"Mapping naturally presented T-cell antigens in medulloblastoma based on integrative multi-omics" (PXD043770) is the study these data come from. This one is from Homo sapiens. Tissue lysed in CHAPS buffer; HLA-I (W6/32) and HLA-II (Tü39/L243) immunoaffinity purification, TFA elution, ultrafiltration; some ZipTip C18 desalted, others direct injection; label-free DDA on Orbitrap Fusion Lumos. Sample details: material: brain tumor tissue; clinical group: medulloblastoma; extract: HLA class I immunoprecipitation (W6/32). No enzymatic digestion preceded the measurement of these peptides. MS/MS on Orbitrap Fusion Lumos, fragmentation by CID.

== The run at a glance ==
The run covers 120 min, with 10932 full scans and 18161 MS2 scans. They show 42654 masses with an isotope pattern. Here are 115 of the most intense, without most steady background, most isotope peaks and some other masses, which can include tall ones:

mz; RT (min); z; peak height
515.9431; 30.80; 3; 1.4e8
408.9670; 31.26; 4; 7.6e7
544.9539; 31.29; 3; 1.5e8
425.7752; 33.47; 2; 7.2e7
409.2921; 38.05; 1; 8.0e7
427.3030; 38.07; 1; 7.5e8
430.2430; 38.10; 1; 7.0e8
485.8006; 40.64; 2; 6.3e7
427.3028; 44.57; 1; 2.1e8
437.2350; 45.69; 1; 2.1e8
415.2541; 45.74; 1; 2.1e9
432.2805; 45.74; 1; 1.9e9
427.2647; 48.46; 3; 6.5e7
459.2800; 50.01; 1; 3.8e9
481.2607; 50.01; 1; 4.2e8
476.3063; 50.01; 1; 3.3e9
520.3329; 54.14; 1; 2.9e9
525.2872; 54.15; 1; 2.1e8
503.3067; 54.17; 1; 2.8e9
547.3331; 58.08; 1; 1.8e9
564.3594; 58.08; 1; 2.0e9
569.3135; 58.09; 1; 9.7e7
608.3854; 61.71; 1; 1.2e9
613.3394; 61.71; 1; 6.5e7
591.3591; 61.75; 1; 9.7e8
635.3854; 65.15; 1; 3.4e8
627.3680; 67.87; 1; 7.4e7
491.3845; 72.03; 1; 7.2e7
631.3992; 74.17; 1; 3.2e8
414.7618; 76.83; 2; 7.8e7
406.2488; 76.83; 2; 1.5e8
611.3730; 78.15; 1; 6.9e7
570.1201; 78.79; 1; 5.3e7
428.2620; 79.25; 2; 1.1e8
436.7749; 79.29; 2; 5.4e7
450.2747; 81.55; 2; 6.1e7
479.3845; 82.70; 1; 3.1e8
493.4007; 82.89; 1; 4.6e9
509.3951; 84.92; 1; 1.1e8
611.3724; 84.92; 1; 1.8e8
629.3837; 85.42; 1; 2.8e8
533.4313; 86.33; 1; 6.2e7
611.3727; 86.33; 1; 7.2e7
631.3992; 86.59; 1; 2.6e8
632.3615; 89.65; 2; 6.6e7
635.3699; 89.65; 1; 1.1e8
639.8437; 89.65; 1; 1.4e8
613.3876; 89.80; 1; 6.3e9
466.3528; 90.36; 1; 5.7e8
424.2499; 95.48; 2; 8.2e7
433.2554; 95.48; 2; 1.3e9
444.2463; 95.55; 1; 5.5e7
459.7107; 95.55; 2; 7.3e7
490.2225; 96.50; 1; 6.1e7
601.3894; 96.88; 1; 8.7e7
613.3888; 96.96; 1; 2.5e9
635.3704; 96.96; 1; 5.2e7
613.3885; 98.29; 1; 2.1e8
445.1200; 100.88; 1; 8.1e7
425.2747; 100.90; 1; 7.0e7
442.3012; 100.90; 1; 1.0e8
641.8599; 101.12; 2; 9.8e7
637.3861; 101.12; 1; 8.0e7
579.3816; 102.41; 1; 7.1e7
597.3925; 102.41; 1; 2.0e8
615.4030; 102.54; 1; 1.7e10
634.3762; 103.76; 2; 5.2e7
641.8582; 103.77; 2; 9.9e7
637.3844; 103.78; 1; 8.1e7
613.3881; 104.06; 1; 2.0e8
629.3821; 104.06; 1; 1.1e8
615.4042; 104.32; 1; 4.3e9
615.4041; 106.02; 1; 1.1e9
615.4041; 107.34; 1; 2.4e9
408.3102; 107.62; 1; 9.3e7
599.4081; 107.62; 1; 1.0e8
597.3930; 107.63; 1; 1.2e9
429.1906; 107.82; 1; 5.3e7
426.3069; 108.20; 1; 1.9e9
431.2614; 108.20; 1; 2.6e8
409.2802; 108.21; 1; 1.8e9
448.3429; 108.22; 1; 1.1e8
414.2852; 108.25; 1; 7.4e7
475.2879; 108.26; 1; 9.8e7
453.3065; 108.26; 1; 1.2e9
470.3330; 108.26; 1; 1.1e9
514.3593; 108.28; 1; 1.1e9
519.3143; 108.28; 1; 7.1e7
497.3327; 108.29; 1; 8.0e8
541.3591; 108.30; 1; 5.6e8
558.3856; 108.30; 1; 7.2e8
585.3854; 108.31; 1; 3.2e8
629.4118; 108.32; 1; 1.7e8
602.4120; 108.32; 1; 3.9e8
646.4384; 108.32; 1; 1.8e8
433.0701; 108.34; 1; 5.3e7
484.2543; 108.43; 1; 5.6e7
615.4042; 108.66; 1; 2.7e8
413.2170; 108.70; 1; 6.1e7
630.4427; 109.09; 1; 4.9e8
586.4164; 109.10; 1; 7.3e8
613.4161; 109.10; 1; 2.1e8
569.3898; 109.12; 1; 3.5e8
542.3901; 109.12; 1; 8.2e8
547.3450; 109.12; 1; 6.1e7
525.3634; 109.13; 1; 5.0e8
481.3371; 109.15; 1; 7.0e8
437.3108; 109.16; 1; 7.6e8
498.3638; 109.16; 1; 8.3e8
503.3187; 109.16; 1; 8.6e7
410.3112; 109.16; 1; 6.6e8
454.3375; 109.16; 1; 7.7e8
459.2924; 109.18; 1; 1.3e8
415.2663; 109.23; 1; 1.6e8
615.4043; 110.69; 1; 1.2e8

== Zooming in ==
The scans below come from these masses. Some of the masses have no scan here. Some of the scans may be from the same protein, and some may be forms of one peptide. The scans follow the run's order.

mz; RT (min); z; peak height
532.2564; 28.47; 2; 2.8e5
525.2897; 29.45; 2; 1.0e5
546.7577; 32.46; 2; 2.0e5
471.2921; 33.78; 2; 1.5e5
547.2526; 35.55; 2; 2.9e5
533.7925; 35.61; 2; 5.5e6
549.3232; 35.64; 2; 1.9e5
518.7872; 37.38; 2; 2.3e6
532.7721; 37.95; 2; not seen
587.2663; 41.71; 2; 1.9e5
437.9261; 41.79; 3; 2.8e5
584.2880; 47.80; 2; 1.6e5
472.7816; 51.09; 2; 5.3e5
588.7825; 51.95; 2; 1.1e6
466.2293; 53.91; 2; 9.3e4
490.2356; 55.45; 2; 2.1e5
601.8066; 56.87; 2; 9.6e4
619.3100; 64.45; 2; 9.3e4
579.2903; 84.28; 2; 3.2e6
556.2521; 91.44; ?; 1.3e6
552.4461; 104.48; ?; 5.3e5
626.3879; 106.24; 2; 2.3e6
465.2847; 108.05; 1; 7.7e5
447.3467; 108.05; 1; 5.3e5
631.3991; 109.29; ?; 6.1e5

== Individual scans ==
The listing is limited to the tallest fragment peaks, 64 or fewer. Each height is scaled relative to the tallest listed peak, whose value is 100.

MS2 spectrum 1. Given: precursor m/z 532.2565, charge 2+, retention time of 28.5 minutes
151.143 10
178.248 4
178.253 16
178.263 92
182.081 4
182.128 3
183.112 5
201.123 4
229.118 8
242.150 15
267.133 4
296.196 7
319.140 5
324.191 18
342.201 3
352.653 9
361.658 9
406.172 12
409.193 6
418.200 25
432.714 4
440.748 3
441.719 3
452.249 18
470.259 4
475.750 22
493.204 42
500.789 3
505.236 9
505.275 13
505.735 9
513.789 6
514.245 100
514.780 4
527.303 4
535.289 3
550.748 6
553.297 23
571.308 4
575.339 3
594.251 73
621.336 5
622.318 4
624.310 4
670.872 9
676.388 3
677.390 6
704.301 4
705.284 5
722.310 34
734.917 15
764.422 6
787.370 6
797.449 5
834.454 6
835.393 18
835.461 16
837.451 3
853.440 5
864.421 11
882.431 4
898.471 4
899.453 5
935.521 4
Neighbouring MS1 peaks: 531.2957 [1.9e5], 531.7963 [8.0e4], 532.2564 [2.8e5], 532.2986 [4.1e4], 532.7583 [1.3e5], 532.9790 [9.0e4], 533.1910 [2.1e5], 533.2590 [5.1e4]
Proposed sequence: EVIQTSSHY - 0.99
From: Receptor-type tyrosine-protein phosphatase T (PTPRT, O14522)
Fragment annotation:
  594.251 y_5
  493.204 y_4
  722.310 y_6
  418.200 y_7++
  553.297 b_5-H2O
  324.191 b_3-H2O
  835.393 y_7
  452.249 b_4-H2O
  242.150 internal IQ
  406.172 y_3
  864.421 b_8-H2O
  352.653 y_6-H2O++
  361.658 y_6++
  229.118 b_2
  409.193 y_7-H2O++
  705.284 y_6-NH3
  319.140 y_2
  182.081 y_1
  201.123 a_2
  704.301 y_6-H2O
  882.431 b_8
  571.308 b_5
  432.714 b_8-H2O++
  470.259 b_4
  441.719 b_8++
  342.201 b_3

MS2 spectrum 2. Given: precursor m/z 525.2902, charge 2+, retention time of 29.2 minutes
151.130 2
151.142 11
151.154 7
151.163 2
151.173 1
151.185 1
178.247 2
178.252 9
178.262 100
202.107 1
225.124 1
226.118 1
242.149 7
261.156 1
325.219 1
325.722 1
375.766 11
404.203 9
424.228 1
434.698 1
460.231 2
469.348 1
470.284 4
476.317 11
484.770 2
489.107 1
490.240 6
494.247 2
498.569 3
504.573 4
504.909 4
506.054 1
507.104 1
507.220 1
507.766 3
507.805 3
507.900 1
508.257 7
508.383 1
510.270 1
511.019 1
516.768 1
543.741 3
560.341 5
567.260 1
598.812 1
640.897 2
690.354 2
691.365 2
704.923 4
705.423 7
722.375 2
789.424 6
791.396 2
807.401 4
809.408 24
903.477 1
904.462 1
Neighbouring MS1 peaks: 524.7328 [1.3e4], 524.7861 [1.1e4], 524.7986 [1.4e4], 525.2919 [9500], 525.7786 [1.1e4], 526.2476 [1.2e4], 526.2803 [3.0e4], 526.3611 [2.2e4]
Proposed sequence: RAFDSIVNK - 0.70
From: Dedicator of cytokinesis protein 8 (DOCK8, Q8NF50), if the peptide is right
Fragment annotation:
  490.240 b_4
  789.424 b_7
  560.341 y_5
  690.354 b_6
  261.156 y_2

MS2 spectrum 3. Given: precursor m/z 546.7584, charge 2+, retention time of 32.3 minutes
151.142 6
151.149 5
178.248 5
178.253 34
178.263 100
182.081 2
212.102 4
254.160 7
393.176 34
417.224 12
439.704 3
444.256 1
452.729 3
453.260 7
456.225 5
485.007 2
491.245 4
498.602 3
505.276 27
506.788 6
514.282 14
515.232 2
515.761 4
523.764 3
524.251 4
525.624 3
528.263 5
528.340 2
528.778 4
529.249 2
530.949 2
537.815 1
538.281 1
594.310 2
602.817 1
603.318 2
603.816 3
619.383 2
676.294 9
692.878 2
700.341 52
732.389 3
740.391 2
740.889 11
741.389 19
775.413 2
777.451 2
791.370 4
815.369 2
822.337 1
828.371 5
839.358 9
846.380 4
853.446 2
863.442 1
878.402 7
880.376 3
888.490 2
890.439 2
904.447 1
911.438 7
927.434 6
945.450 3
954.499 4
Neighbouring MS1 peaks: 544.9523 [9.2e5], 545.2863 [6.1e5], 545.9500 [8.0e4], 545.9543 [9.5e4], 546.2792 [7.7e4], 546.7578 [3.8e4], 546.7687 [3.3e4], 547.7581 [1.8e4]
Proposed sequence: RPYPGEPNY - 0.99
From: Zinc finger MIZ domain-containing protein 1 (ZMIZ1, Q9ULJ6)
Fragment annotation:
  700.341 b_6
  393.176 y_3
  514.282 b_4
  417.224 b_3
  676.294 y_6
  839.358 y_7
  911.438 b_8
  254.160 b_2
  456.225 b_8++
  182.081 y_1
  822.337 y_7-NH3

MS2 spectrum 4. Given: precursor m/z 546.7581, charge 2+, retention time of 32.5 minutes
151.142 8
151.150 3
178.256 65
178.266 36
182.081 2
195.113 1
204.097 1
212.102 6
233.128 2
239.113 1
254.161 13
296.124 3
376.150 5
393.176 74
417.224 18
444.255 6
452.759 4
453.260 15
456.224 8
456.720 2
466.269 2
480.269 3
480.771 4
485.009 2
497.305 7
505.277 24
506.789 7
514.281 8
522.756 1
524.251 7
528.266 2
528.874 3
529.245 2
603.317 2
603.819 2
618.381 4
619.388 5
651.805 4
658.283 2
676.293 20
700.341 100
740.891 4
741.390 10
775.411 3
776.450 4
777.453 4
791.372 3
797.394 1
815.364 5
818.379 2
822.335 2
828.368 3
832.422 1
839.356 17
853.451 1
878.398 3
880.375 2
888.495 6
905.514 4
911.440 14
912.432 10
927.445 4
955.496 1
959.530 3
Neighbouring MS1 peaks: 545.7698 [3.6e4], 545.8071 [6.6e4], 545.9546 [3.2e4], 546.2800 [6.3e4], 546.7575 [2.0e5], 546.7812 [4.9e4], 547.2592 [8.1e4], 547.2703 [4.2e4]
Same precursor as scan 3 and at about the same time. The peaks in common include that scan's b_4, b_6, b_8, b_8++, y_1, y_3, y_6 and y_7.
Proposed sequence: RPYPGEPNY - 0.99
From: Zinc finger MIZ domain-containing protein 1 (ZMIZ1, Q9ULJ6)
Fragment annotation:
  700.341 b_6
  393.176 y_3
  676.293 y_6
  417.224 b_3
  839.356 y_7
  911.440 b_8
  254.161 b_2
  456.224 b_8++
  514.281 b_4
  212.102 internal PN
  376.150 y_3-NH3
  296.124 y_2
  658.283 y_6-H2O
  822.335 y_7-NH3
  182.081 y_1
  797.394 b_7

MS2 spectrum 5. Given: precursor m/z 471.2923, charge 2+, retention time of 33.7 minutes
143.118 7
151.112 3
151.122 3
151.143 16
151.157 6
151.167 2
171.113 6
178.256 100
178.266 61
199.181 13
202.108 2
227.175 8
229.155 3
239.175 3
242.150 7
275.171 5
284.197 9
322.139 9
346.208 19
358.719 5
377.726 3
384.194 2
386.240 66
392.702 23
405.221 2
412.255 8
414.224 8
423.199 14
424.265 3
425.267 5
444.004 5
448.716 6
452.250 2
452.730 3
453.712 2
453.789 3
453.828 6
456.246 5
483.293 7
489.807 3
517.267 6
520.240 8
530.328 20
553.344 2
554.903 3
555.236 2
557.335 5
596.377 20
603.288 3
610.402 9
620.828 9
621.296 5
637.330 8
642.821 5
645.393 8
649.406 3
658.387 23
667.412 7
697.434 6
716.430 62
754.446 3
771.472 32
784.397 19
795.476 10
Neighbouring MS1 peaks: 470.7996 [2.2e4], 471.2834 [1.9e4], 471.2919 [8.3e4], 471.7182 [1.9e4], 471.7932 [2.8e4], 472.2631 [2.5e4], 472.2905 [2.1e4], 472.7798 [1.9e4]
Proposed sequence: AVIQALAQK - 0.99
From: Calmodulin-regulated spectrin-associated protein 2 (CAMSAP2, Q08AD1)
Fragment annotation:
  386.240 y_7++
  771.472 y_7
  658.387 y_6
  596.377 b_6
  530.328 y_5
  346.208 y_3
  795.476 b_8
  284.197 b_3
  412.255 b_4
  483.293 b_5
  667.412 b_7
  143.118 a_2
  171.113 b_2
  275.171 y_2
  754.446 y_7-NH3
  377.726 y_7-NH3++
  649.406 b_7-H2O

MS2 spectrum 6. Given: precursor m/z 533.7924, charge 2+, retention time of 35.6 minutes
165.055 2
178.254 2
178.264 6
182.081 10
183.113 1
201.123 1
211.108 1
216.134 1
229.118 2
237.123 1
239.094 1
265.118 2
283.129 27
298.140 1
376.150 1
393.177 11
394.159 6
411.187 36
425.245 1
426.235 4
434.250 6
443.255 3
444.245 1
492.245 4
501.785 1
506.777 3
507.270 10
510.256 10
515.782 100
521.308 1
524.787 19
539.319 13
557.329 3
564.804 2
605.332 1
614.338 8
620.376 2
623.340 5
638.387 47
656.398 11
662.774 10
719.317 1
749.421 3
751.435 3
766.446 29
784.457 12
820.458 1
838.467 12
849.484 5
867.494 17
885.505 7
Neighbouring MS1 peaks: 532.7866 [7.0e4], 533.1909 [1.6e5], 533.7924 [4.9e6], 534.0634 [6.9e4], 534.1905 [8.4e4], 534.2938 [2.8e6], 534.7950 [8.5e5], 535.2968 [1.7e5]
Proposed sequence: EVSKIVQTY - 0.99
From: Alpha-actinin-1 (ACTN1, P12814)
Fragment annotation:
  638.387 b_6-H2O
  411.187 y_3
  766.446 b_7-H2O
  283.129 y_2
  524.787 prec-H2O++
  867.494 b_8-H2O
  539.319 b_5-H2O
  784.457 b_7
  838.467 y_7
  656.398 b_6
  393.177 y_3-H2O
  510.256 y_4
  182.081 y_1
  885.505 b_8
  394.159 y_3-NH3
  434.250 b_8-H2O++
  623.340 y_5
  426.235 b_4-H2O
  492.245 y_4-H2O
  557.329 b_5
  443.255 b_8++
  751.435 y_6
  229.118 b_2
  265.118 y_2-H2O
  201.123 a_2
  605.332 y_5-H2O
  298.140 b_3-H2O
  444.245 b_4
  216.134 internal SK
  211.108 b_2-H2O
  820.458 y_7-H2O

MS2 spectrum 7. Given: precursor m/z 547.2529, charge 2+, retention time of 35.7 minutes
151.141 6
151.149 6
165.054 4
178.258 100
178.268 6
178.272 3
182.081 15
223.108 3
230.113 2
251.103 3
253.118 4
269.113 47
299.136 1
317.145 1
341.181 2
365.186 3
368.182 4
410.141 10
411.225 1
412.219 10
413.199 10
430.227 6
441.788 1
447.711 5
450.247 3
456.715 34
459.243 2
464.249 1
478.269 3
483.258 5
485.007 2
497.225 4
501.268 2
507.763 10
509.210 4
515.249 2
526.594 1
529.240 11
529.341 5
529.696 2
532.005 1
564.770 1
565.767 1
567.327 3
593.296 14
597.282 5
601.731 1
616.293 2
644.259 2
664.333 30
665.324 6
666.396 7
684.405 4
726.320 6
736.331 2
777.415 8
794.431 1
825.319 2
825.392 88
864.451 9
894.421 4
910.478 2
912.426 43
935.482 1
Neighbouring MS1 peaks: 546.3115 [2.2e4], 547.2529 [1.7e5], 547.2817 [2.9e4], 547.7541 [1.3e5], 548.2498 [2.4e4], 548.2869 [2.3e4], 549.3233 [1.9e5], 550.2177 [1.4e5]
Proposed sequence: HVNVM(ox)EVSY - 0.99
From: Phosphatidylinositol 3,4,5-trisphosphate-dependent Rac exchanger 2 protein (PREX2, Q70Z35)
Fragment annotation:
  825.392 b_7
  269.113 y_2
  912.426 b_8
  456.715 b_8++
  182.081 y_1
  413.199 b_7++
  726.320 b_6
  597.282 b_5
  447.711 b_8-H2O++
  894.421 b_8-H2O
  368.182 y_3
  497.225 y_4
  450.247 b_4
  251.103 y_2-H2O
  515.249 prec-CH4SO++
  644.259 y_5

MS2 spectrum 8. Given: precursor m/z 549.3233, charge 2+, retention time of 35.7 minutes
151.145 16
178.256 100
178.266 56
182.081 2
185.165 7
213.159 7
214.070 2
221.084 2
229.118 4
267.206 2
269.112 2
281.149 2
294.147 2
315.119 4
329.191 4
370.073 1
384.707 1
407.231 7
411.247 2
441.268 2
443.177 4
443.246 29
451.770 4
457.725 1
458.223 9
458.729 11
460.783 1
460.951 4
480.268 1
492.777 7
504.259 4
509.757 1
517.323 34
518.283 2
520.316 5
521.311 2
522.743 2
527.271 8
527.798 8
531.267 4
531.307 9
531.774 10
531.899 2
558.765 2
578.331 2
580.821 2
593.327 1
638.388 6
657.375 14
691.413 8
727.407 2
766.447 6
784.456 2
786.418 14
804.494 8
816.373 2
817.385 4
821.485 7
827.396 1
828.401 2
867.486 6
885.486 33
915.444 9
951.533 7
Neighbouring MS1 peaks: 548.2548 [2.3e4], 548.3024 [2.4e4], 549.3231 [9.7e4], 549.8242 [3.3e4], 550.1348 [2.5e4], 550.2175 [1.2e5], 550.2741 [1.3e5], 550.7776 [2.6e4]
Proposed sequence: IVVEHIIM(ox)K - 0.99
From: Transmembrane protein 33 (TMEM33, P57088)
Fragment annotation:
  517.323 prec-CH4SO++
  885.486 y_7
  443.246 y_7++
  657.375 y_5
  786.418 y_6
  804.494 b_7
  691.413 b_6
  492.777 y_8++
  185.165 a_2
  821.485 y_7-CH4SO
  213.159 b_2
  407.231 y_3
  951.533 b_8
  520.316 y_4
  329.191 y_5++
  294.147 y_2
  411.247 y_7-CH4SO++
  578.331 b_5
  441.268 b_4
  384.707 y_6-H2O++
  460.783 y_8-CH4SO++

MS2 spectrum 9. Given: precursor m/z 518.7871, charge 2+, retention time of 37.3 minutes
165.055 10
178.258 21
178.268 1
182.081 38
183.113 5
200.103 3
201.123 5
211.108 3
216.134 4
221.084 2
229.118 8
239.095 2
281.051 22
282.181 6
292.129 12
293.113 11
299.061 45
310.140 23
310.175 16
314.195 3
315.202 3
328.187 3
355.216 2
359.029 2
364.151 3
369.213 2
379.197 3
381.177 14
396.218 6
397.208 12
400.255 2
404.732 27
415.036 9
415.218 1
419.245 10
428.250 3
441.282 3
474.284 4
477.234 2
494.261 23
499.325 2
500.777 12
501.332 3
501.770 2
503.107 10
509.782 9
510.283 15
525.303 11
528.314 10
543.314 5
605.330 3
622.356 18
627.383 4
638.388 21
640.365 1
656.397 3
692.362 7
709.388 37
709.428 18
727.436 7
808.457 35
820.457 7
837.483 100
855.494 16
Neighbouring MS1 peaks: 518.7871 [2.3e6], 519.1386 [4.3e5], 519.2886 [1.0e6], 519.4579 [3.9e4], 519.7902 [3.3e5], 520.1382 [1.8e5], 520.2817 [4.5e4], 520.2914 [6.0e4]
Proposed sequence: EVVSKIAQY - 0.99
From: Paired box protein Pax-6 (PAX6, P26367)
Fragment annotation:
  837.483 b_8-H2O
  182.081 y_1
  709.388 y_6
  808.457 y_7
  404.732 y_7++
  494.261 y_4
  310.140 y_2
  638.388 b_6-H2O
  622.356 y_5
  709.428 b_7-H2O
  310.175 b_3-H2O
  855.494 b_8
  381.177 y_3
  292.129 y_2-H2O
  397.208 b_4-H2O
  525.303 b_5-H2O
  293.113 y_2-NH3
  419.245 b_8-H2O++
  509.782 prec-H2O++
  229.118 b_2
  727.436 b_7
  692.362 y_6-NH3
  396.218 y_7-NH3++
  543.314 b_5
  201.123 a_2
  216.134 internal SK
  200.103 internal AQ
  428.250 b_8++
  211.108 b_2-H2O
  328.187 b_3
  656.397 b_6
  315.202 internal VSK
  605.330 y_5-NH3
  441.282 internal KIAQ
  364.151 y_3-NH3
  355.216 b_7-H2O++
  400.255 internal SKIA
  477.234 y_4-NH3
  415.218 b_4

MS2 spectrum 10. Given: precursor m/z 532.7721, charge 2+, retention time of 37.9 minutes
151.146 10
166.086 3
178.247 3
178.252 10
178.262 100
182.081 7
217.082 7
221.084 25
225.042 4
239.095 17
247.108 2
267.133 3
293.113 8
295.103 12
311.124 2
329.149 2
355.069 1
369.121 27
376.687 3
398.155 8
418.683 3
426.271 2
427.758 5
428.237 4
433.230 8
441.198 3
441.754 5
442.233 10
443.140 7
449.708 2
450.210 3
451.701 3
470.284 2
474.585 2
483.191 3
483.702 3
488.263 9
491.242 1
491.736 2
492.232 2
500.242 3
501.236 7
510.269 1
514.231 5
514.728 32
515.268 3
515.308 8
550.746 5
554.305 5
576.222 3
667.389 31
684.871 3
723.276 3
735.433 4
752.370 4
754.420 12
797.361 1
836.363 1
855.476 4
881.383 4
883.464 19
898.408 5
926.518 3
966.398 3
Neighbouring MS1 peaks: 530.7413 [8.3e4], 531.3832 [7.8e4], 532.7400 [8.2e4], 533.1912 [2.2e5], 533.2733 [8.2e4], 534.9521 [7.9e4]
Proposed sequence: SPRNVLSEY - 0.99
From: Uridine phosphorylase 1 (UPP1, Q16831)
Fragment annotation:
  667.389 b_6
  883.464 b_8
  754.420 b_7
  442.233 b_8++
  293.113 y_2-H2O
  433.230 b_8-H2O++
  398.155 y_3
  182.081 y_1
  554.305 b_5
  311.124 y_2

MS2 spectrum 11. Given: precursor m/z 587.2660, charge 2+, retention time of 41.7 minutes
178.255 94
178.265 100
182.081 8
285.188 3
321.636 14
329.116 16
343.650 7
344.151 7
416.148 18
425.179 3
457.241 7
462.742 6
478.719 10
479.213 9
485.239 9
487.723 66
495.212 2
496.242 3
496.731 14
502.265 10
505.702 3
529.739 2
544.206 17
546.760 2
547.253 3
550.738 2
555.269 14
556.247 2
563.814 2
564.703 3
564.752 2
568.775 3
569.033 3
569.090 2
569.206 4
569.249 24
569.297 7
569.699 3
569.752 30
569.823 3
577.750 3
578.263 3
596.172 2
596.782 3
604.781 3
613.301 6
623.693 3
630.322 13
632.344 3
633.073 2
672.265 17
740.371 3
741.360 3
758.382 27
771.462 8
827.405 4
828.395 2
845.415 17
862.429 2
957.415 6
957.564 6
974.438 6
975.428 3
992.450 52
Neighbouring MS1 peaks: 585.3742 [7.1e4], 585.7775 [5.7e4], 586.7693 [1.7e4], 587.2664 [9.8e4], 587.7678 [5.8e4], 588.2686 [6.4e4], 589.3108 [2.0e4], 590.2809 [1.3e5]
Proposed sequence: QPYIQQSM(ox)Y - 0.99
From: Zinc finger MIZ domain-containing protein 1 (ZMIZ1, Q9ULJ6)
Fragment annotation:
  992.450 b_8
  758.382 b_6
  416.148 y_3
  544.206 y_4
  672.265 y_5
  845.415 b_7
  329.116 y_2
  555.269 prec-CH4SO++
  630.322 b_5
  502.265 b_4
  485.239 b_4-NH3
  182.081 y_1
  457.241 internal IQQS
  613.301 b_5-NH3
  974.438 b_8-H2O
  827.405 b_7-H2O
  975.428 b_8-NH3
  740.371 b_6-H2O
  578.263 prec-H2O++
  741.360 b_6-NH3
  828.395 b_7-NH3

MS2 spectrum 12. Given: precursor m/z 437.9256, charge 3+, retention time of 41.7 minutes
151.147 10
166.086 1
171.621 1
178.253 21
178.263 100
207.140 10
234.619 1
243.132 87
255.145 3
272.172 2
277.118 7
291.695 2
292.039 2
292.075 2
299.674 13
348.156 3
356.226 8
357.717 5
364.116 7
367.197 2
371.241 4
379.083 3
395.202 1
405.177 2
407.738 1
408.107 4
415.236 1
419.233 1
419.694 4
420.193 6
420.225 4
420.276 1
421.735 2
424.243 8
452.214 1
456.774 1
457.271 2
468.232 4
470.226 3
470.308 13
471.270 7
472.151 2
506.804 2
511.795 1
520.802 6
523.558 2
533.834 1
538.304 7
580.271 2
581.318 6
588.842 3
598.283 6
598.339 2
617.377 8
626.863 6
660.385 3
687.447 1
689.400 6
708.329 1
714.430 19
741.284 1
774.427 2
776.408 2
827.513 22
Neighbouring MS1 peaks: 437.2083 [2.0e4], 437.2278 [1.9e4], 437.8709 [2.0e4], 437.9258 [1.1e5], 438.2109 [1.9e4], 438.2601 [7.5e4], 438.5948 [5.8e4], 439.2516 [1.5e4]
Proposed sequence: RRGDLPFVVPR - 0.99
From: Myosin-9 (MYH9, P35579)
Fragment annotation:
  243.132 b_4++
  827.513 y_7
  714.430 y_6
  470.308 y_4
  299.674 b_5++
  617.377 y_5
  471.270 b_8++
  581.318 b_5-NH3
  520.802 b_9++
  357.717 y_6++
  371.241 y_3
  468.232 b_4-NH3
  255.145 y_2-NH3
  421.735 b_7++
  272.172 y_2
  598.339 b_5
  234.619 b_4-NH3++
  511.795 b_9-H2O++

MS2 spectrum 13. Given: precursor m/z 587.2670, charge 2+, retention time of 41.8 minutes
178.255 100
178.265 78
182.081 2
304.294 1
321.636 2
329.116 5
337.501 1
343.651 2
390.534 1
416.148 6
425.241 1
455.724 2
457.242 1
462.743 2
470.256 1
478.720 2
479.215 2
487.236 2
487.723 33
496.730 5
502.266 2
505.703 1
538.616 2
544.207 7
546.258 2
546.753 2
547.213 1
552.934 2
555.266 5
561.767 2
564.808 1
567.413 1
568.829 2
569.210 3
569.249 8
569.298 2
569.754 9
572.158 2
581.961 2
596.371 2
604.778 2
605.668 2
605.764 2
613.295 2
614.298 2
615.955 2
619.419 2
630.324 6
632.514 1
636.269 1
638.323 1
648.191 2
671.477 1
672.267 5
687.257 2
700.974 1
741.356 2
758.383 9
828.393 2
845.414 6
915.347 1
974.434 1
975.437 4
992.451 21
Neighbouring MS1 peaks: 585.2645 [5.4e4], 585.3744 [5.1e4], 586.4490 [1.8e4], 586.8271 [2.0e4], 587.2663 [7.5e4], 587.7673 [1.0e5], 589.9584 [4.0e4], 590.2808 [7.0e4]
The same precursor as scan 11 and at about the same time. Shared peaks include scan 11's b_6, b_7, b_8, y_1, y_2, y_3, y_4 and y_5.
Proposed sequence: QPYIQQSM(ox)Y - 0.99
From: Zinc finger MIZ domain-containing protein 1 (ZMIZ1, Q9ULJ6)
Fragment annotation:
  992.451 b_8
  758.383 b_6
  544.207 y_4
  416.148 y_3
  630.324 b_5
  845.414 b_7
  329.116 y_2
  672.267 y_5
  555.266 prec-CH4SO++
  182.081 y_1
  502.266 b_4
  741.356 b_6-NH3
  613.295 b_5-NH3
  828.393 b_7-NH3
  457.242 internal IQQS
  974.434 b_8-H2O

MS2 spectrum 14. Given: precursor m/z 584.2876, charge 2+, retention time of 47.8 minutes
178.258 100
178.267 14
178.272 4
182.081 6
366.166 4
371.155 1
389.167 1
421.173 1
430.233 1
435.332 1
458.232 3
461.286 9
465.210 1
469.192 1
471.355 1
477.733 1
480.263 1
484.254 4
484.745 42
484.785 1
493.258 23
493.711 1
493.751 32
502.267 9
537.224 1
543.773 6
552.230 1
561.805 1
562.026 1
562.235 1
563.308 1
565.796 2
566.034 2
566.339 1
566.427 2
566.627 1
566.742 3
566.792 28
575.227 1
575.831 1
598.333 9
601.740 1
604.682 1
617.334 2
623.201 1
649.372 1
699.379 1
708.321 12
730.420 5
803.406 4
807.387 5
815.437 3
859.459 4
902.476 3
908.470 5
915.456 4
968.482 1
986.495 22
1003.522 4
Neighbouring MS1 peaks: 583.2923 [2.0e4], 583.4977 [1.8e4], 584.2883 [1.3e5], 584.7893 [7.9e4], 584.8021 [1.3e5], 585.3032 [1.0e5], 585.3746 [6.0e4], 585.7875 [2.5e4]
Proposed sequence: HIYAITDTAY - 0.90
From: Myosin-9 (MYH9, P35579)
Fragment annotation:
  484.745 b_9-H2O++
  493.751 b_9++
  986.495 b_9
  598.333 b_5
  182.081 y_1
  915.456 b_8
  458.232 b_8++
  552.230 y_5-H2O
  699.379 b_6
  469.192 y_4
  968.482 b_9-H2O
  389.167 internal TDTA

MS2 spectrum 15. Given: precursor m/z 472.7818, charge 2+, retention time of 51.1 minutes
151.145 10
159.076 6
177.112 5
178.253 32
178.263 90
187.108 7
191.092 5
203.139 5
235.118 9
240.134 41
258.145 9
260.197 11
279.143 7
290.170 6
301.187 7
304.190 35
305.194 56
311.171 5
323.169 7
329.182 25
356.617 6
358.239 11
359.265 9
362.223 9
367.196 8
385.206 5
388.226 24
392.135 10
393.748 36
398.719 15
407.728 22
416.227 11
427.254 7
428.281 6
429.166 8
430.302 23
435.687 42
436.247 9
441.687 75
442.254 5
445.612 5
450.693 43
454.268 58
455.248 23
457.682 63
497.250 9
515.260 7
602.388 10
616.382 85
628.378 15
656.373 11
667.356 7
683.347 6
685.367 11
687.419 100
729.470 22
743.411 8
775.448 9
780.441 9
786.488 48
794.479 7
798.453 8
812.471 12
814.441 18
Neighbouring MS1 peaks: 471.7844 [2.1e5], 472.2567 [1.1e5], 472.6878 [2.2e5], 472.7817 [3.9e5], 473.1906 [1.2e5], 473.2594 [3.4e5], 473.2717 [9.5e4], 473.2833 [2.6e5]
Proposed sequence: ASVAWAVLK - 0.99
From: Contactin-associated protein-like 3B (CNTNAP3B, Q96NU0) (or a close relative)
Fragment annotation:
  687.419 y_6
  616.382 y_5
  786.488 y_7
  240.134 b_3-H2O
  393.748 y_7++
  329.182 b_4
  430.302 y_4
  260.197 y_2
  685.367 b_7
  497.250 b_5-H2O
  780.441 b_8-H2O
  359.265 y_3
  258.145 b_3
  798.453 b_8
  301.187 a_4
  515.260 b_5
  667.356 b_7-H2O
  159.076 b_2
  311.171 b_4-H2O

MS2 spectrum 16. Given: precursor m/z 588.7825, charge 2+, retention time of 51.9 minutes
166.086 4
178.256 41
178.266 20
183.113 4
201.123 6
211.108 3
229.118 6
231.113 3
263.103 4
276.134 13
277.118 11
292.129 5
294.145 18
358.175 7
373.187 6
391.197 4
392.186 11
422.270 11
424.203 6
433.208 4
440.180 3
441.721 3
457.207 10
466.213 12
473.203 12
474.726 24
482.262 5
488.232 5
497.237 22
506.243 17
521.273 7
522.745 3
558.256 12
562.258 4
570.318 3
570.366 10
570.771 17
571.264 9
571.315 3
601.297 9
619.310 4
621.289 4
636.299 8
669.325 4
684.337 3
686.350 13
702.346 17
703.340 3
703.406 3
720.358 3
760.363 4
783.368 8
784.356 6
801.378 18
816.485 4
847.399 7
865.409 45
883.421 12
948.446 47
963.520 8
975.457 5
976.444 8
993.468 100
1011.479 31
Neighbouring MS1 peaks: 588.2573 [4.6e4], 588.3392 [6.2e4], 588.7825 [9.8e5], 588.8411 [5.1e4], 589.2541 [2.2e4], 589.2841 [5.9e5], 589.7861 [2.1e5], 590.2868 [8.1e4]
Proposed sequence: EVFDKTYQF - 0.99
From: Ribosomal RNA processing protein 36 homolog (RRP36, Q96EU6)
Fragment annotation:
  993.468 b_8-H2O
  948.446 y_7
  865.409 b_7-H2O
  1011.479 b_8
  474.726 y_7++
  497.237 b_8-H2O++
  294.145 y_2
  801.378 y_6
  506.243 b_8++
  702.346 b_6-H2O
  276.134 y_2-H2O
  686.350 y_5
  473.203 b_4-H2O
  466.213 y_7-NH3++
  558.256 y_4
  883.421 b_7
  392.186 y_6-H2O++
  277.118 y_2-NH3
  457.207 y_3
  601.297 b_5-H2O
  783.368 y_6-H2O
  358.175 b_3-H2O
  521.273 internal KTYQ
  784.356 y_6-NH3
  229.118 b_2
  201.123 a_2
  292.129 internal YQ
  391.197 internal FDK
  669.325 y_5-NH3
  166.086 y_1
  263.103 internal FD
  433.208 b_7-H2O++
  619.310 b_5
  211.108 b_2-H2O
  440.180 y_3-NH3
  720.358 b_6

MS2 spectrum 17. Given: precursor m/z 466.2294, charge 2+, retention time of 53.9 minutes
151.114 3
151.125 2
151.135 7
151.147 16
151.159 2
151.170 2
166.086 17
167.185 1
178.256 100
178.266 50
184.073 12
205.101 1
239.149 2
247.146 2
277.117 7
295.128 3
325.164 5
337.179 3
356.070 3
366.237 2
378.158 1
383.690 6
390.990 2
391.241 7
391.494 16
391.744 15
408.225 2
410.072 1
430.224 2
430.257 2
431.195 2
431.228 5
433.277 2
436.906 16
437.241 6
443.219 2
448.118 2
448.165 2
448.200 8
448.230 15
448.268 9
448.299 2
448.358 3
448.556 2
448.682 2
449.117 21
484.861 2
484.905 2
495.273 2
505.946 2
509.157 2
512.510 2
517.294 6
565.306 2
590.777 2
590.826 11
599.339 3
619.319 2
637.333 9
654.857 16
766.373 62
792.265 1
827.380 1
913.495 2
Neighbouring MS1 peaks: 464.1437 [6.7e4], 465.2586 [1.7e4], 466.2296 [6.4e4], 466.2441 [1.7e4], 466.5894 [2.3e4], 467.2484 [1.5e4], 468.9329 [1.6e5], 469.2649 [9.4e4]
Proposed sequence: none found

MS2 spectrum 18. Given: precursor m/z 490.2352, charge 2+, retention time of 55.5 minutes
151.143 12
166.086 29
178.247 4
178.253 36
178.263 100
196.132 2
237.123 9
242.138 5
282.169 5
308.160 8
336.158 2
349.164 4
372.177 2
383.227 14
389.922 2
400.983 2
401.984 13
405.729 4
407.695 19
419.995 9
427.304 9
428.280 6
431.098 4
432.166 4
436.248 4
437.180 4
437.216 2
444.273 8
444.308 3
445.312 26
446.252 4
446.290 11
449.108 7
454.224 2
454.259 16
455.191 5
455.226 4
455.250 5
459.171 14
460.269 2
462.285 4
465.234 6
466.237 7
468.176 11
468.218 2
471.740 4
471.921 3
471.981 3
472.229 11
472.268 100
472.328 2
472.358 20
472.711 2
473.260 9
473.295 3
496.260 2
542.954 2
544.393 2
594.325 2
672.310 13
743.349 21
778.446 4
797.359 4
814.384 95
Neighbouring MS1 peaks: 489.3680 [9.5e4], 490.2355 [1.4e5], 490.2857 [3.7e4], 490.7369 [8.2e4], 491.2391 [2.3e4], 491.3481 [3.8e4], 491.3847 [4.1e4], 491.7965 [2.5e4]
Proposed sequence: QPNGAGFAAF - 0.99
From: Arf-GAP domain and FG repeat-containing protein 1 (AGFG1, P52594)
Fragment annotation:
  814.384 b_9
  166.086 y_1
  743.349 b_8
  672.310 b_7
  237.123 y_2
  308.160 y_3
  455.226 y_4
  797.359 b_9-NH3
  437.216 y_4-H2O
  468.218 b_5

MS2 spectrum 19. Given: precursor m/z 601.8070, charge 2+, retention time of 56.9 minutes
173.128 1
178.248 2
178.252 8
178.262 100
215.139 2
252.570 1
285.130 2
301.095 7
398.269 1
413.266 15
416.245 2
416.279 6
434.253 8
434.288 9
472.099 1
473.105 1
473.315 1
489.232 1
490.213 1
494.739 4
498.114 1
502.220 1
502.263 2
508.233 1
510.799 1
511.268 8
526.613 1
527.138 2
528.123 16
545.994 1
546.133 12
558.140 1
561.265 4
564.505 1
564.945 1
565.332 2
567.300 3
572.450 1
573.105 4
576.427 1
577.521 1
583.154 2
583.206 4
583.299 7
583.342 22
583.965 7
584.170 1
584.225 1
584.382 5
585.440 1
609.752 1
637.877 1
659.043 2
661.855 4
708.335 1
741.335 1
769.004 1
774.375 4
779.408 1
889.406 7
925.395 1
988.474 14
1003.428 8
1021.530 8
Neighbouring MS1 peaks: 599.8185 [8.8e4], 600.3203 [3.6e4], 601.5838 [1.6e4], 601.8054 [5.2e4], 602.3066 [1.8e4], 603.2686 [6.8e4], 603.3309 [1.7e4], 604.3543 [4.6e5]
Proposed sequence: LTVDNVHLEY - 0.99
From: Phosphatidylinositol 3,4,5-trisphosphate-dependent Rac exchanger 2 protein (PREX2, Q70Z35)
Fragment annotation:
  988.474 y_8
  1021.530 b_9
  511.268 b_9++
  889.406 y_7
  561.265 y_4
  494.739 y_8++
  774.375 y_6
  502.263 b_9-H2O++
  215.139 b_2
  779.408 b_7

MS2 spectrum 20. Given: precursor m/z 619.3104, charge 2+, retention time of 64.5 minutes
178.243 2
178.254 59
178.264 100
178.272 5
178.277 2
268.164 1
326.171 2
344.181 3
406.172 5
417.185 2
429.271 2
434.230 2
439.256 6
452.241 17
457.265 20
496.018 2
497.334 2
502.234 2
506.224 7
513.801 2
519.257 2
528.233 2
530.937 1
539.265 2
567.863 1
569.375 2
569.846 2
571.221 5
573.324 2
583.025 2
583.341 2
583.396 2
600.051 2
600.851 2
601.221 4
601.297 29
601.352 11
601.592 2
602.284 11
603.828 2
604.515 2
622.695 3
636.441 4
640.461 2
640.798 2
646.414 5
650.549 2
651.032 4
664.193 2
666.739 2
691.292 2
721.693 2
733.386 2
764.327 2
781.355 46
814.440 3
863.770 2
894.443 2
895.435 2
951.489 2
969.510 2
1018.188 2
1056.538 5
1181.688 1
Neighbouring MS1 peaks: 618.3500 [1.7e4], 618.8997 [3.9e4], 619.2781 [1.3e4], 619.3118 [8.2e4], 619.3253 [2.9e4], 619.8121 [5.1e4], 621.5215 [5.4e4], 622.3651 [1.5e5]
Proposed sequence: ETILPIM(ox)NQY - 0.99
From: Mitochondrial Rho GTPase 1 (RHOT1, Q8IXI2)
Fragment annotation:
  781.355 y_6
  457.265 b_4
  439.256 b_4-H2O
  1056.538 b_9
  571.221 y_4
  406.172 y_3-H2O
  344.181 b_3
  814.440 b_7
  764.327 y_6-NH3
  894.443 y_7
  326.171 b_3-H2O
  429.271 a_4

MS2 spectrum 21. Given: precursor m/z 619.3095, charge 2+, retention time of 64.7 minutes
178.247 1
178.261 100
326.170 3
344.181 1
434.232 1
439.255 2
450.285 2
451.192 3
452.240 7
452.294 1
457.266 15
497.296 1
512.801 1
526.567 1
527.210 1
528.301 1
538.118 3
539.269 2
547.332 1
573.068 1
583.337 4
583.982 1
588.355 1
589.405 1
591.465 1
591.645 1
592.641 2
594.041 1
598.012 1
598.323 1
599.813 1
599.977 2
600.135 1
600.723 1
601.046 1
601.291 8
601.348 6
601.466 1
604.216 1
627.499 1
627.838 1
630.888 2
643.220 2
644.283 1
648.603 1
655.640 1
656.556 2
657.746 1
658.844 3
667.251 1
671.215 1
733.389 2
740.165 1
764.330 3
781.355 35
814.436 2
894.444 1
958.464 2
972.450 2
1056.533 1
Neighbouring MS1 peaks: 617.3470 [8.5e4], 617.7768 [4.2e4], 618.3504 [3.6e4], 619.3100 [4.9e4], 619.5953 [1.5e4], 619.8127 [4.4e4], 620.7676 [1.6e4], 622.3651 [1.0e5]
The same precursor as scan 20 and at about the same time. The peaks in common include scan 20's b_3, b_4, b_7, b_9, y_6 and y_7.
Proposed sequence: ETILPIM(ox)NQY - 0.90
From: Mitochondrial Rho GTPase 1 (RHOT1, Q8IXI2)
Fragment annotation:
  781.355 y_6
  457.266 b_4
  326.170 b_3-H2O
  764.330 y_6-NH3
  439.255 b_4-H2O
  814.436 b_7
  894.444 y_7
  344.181 b_3
  1056.533 b_9

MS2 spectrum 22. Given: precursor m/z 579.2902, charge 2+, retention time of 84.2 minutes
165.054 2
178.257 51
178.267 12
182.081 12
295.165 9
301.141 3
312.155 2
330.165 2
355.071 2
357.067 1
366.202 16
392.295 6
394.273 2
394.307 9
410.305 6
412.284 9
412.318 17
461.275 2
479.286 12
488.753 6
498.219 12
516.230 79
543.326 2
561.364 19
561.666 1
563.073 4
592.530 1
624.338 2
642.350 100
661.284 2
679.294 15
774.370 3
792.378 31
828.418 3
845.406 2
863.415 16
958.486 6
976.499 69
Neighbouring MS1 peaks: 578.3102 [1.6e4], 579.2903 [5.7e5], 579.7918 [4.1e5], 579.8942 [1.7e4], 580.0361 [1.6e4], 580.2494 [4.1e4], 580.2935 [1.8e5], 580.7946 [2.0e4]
Proposed sequence: DTIGEYIALY - 0.99
From: Golgin subfamily A member 2 (GOLGA2, Q08379)
Fragment annotation:
  642.350 y_5
  516.230 b_5
  976.499 b_9
  792.378 b_7
  863.415 b_8
  366.202 y_3
  679.294 b_6
  479.286 y_4
  182.081 y_1
  498.219 b_5-H2O
  295.165 y_2
  958.486 b_9-H2O
  828.418 y_7
  774.370 b_7-H2O
  461.275 y_4-H2O
  661.284 b_6-H2O
  312.155 b_3-H2O
  845.406 b_8-H2O
  330.165 b_3

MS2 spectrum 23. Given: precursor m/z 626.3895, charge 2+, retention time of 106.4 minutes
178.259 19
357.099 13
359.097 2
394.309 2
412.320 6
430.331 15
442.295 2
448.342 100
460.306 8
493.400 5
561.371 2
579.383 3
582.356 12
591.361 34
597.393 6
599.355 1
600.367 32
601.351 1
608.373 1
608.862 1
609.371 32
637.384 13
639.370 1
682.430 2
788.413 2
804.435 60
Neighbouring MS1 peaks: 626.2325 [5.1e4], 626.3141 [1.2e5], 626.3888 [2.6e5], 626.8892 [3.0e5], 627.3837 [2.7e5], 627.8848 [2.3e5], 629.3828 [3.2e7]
Proposed sequence: no peptide assigned

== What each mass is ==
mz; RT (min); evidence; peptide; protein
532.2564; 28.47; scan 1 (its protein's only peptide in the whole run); EVIQTSSHY; PTPRT (rests on one peptide)
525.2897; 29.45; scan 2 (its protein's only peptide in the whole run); RAFDSIVNK (uncertain); DOCK8, if the peptide is right (rests on one peptide)
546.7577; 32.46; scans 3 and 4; RPYPGEPNY; ZMIZ1
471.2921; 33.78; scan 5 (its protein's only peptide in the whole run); AVIQALAQK; CAMSAP2 (rests on one peptide)
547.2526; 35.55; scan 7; HVNVM(ox)EVSY; PREX2
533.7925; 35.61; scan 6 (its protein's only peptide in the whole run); EVSKIVQTY; ACTN1 (rests on one peptide)
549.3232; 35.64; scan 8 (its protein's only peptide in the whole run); IVVEHIIM(ox)K; TMEM33 (rests on one peptide)
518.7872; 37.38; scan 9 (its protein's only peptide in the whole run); EVVSKIAQY; PAX6 (rests on one peptide)
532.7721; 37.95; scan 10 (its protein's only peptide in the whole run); SPRNVLSEY; UPP1 (rests on one peptide)
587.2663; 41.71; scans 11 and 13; QPYIQQSM(ox)Y; ZMIZ1
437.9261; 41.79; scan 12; RRGDLPFVVPR; MYH9
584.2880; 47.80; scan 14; HIYAITDTAY; MYH9
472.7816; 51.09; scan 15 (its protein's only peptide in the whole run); ASVAWAVLK; CNTNAP3B (or a close relative) (rests on one peptide)
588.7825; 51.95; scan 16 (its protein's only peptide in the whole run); EVFDKTYQF; RRP36 (rests on one peptide)
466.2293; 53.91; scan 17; unknown; -
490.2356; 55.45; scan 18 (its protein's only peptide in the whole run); QPNGAGFAAF; AGFG1 (rests on one peptide)
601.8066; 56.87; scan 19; LTVDNVHLEY; PREX2
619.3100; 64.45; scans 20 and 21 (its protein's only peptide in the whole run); ETILPIM(ox)NQY; RHOT1 (rests on one peptide)
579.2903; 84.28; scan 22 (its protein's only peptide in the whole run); DTIGEYIALY; GOLGA2 (rests on one peptide)
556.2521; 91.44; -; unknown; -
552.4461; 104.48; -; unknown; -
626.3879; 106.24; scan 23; unknown; -
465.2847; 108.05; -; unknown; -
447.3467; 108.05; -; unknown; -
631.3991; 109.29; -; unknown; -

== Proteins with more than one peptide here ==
- Scans 3, 4, 11 and 13: 2 peptides of Zinc finger MIZ domain-containing protein 1 (ZMIZ1, Q9ULJ6). These scans cover residues 231-239 and 405-413 of its 1067 residues.
- Scans 7 and 19: 2 peptides of Phosphatidylinositol 3,4,5-trisphosphate-dependent Rac exchanger 2 protein (PREX2, Q70Z35). These scans cover residues 810-819 and 939-947 of its 1606 residues.
- Scans 12 and 14: 2 peptides of Myosin-9 (MYH9, P35579). These scans cover residues 149-158 and 1922-1932 of its 1960 residues.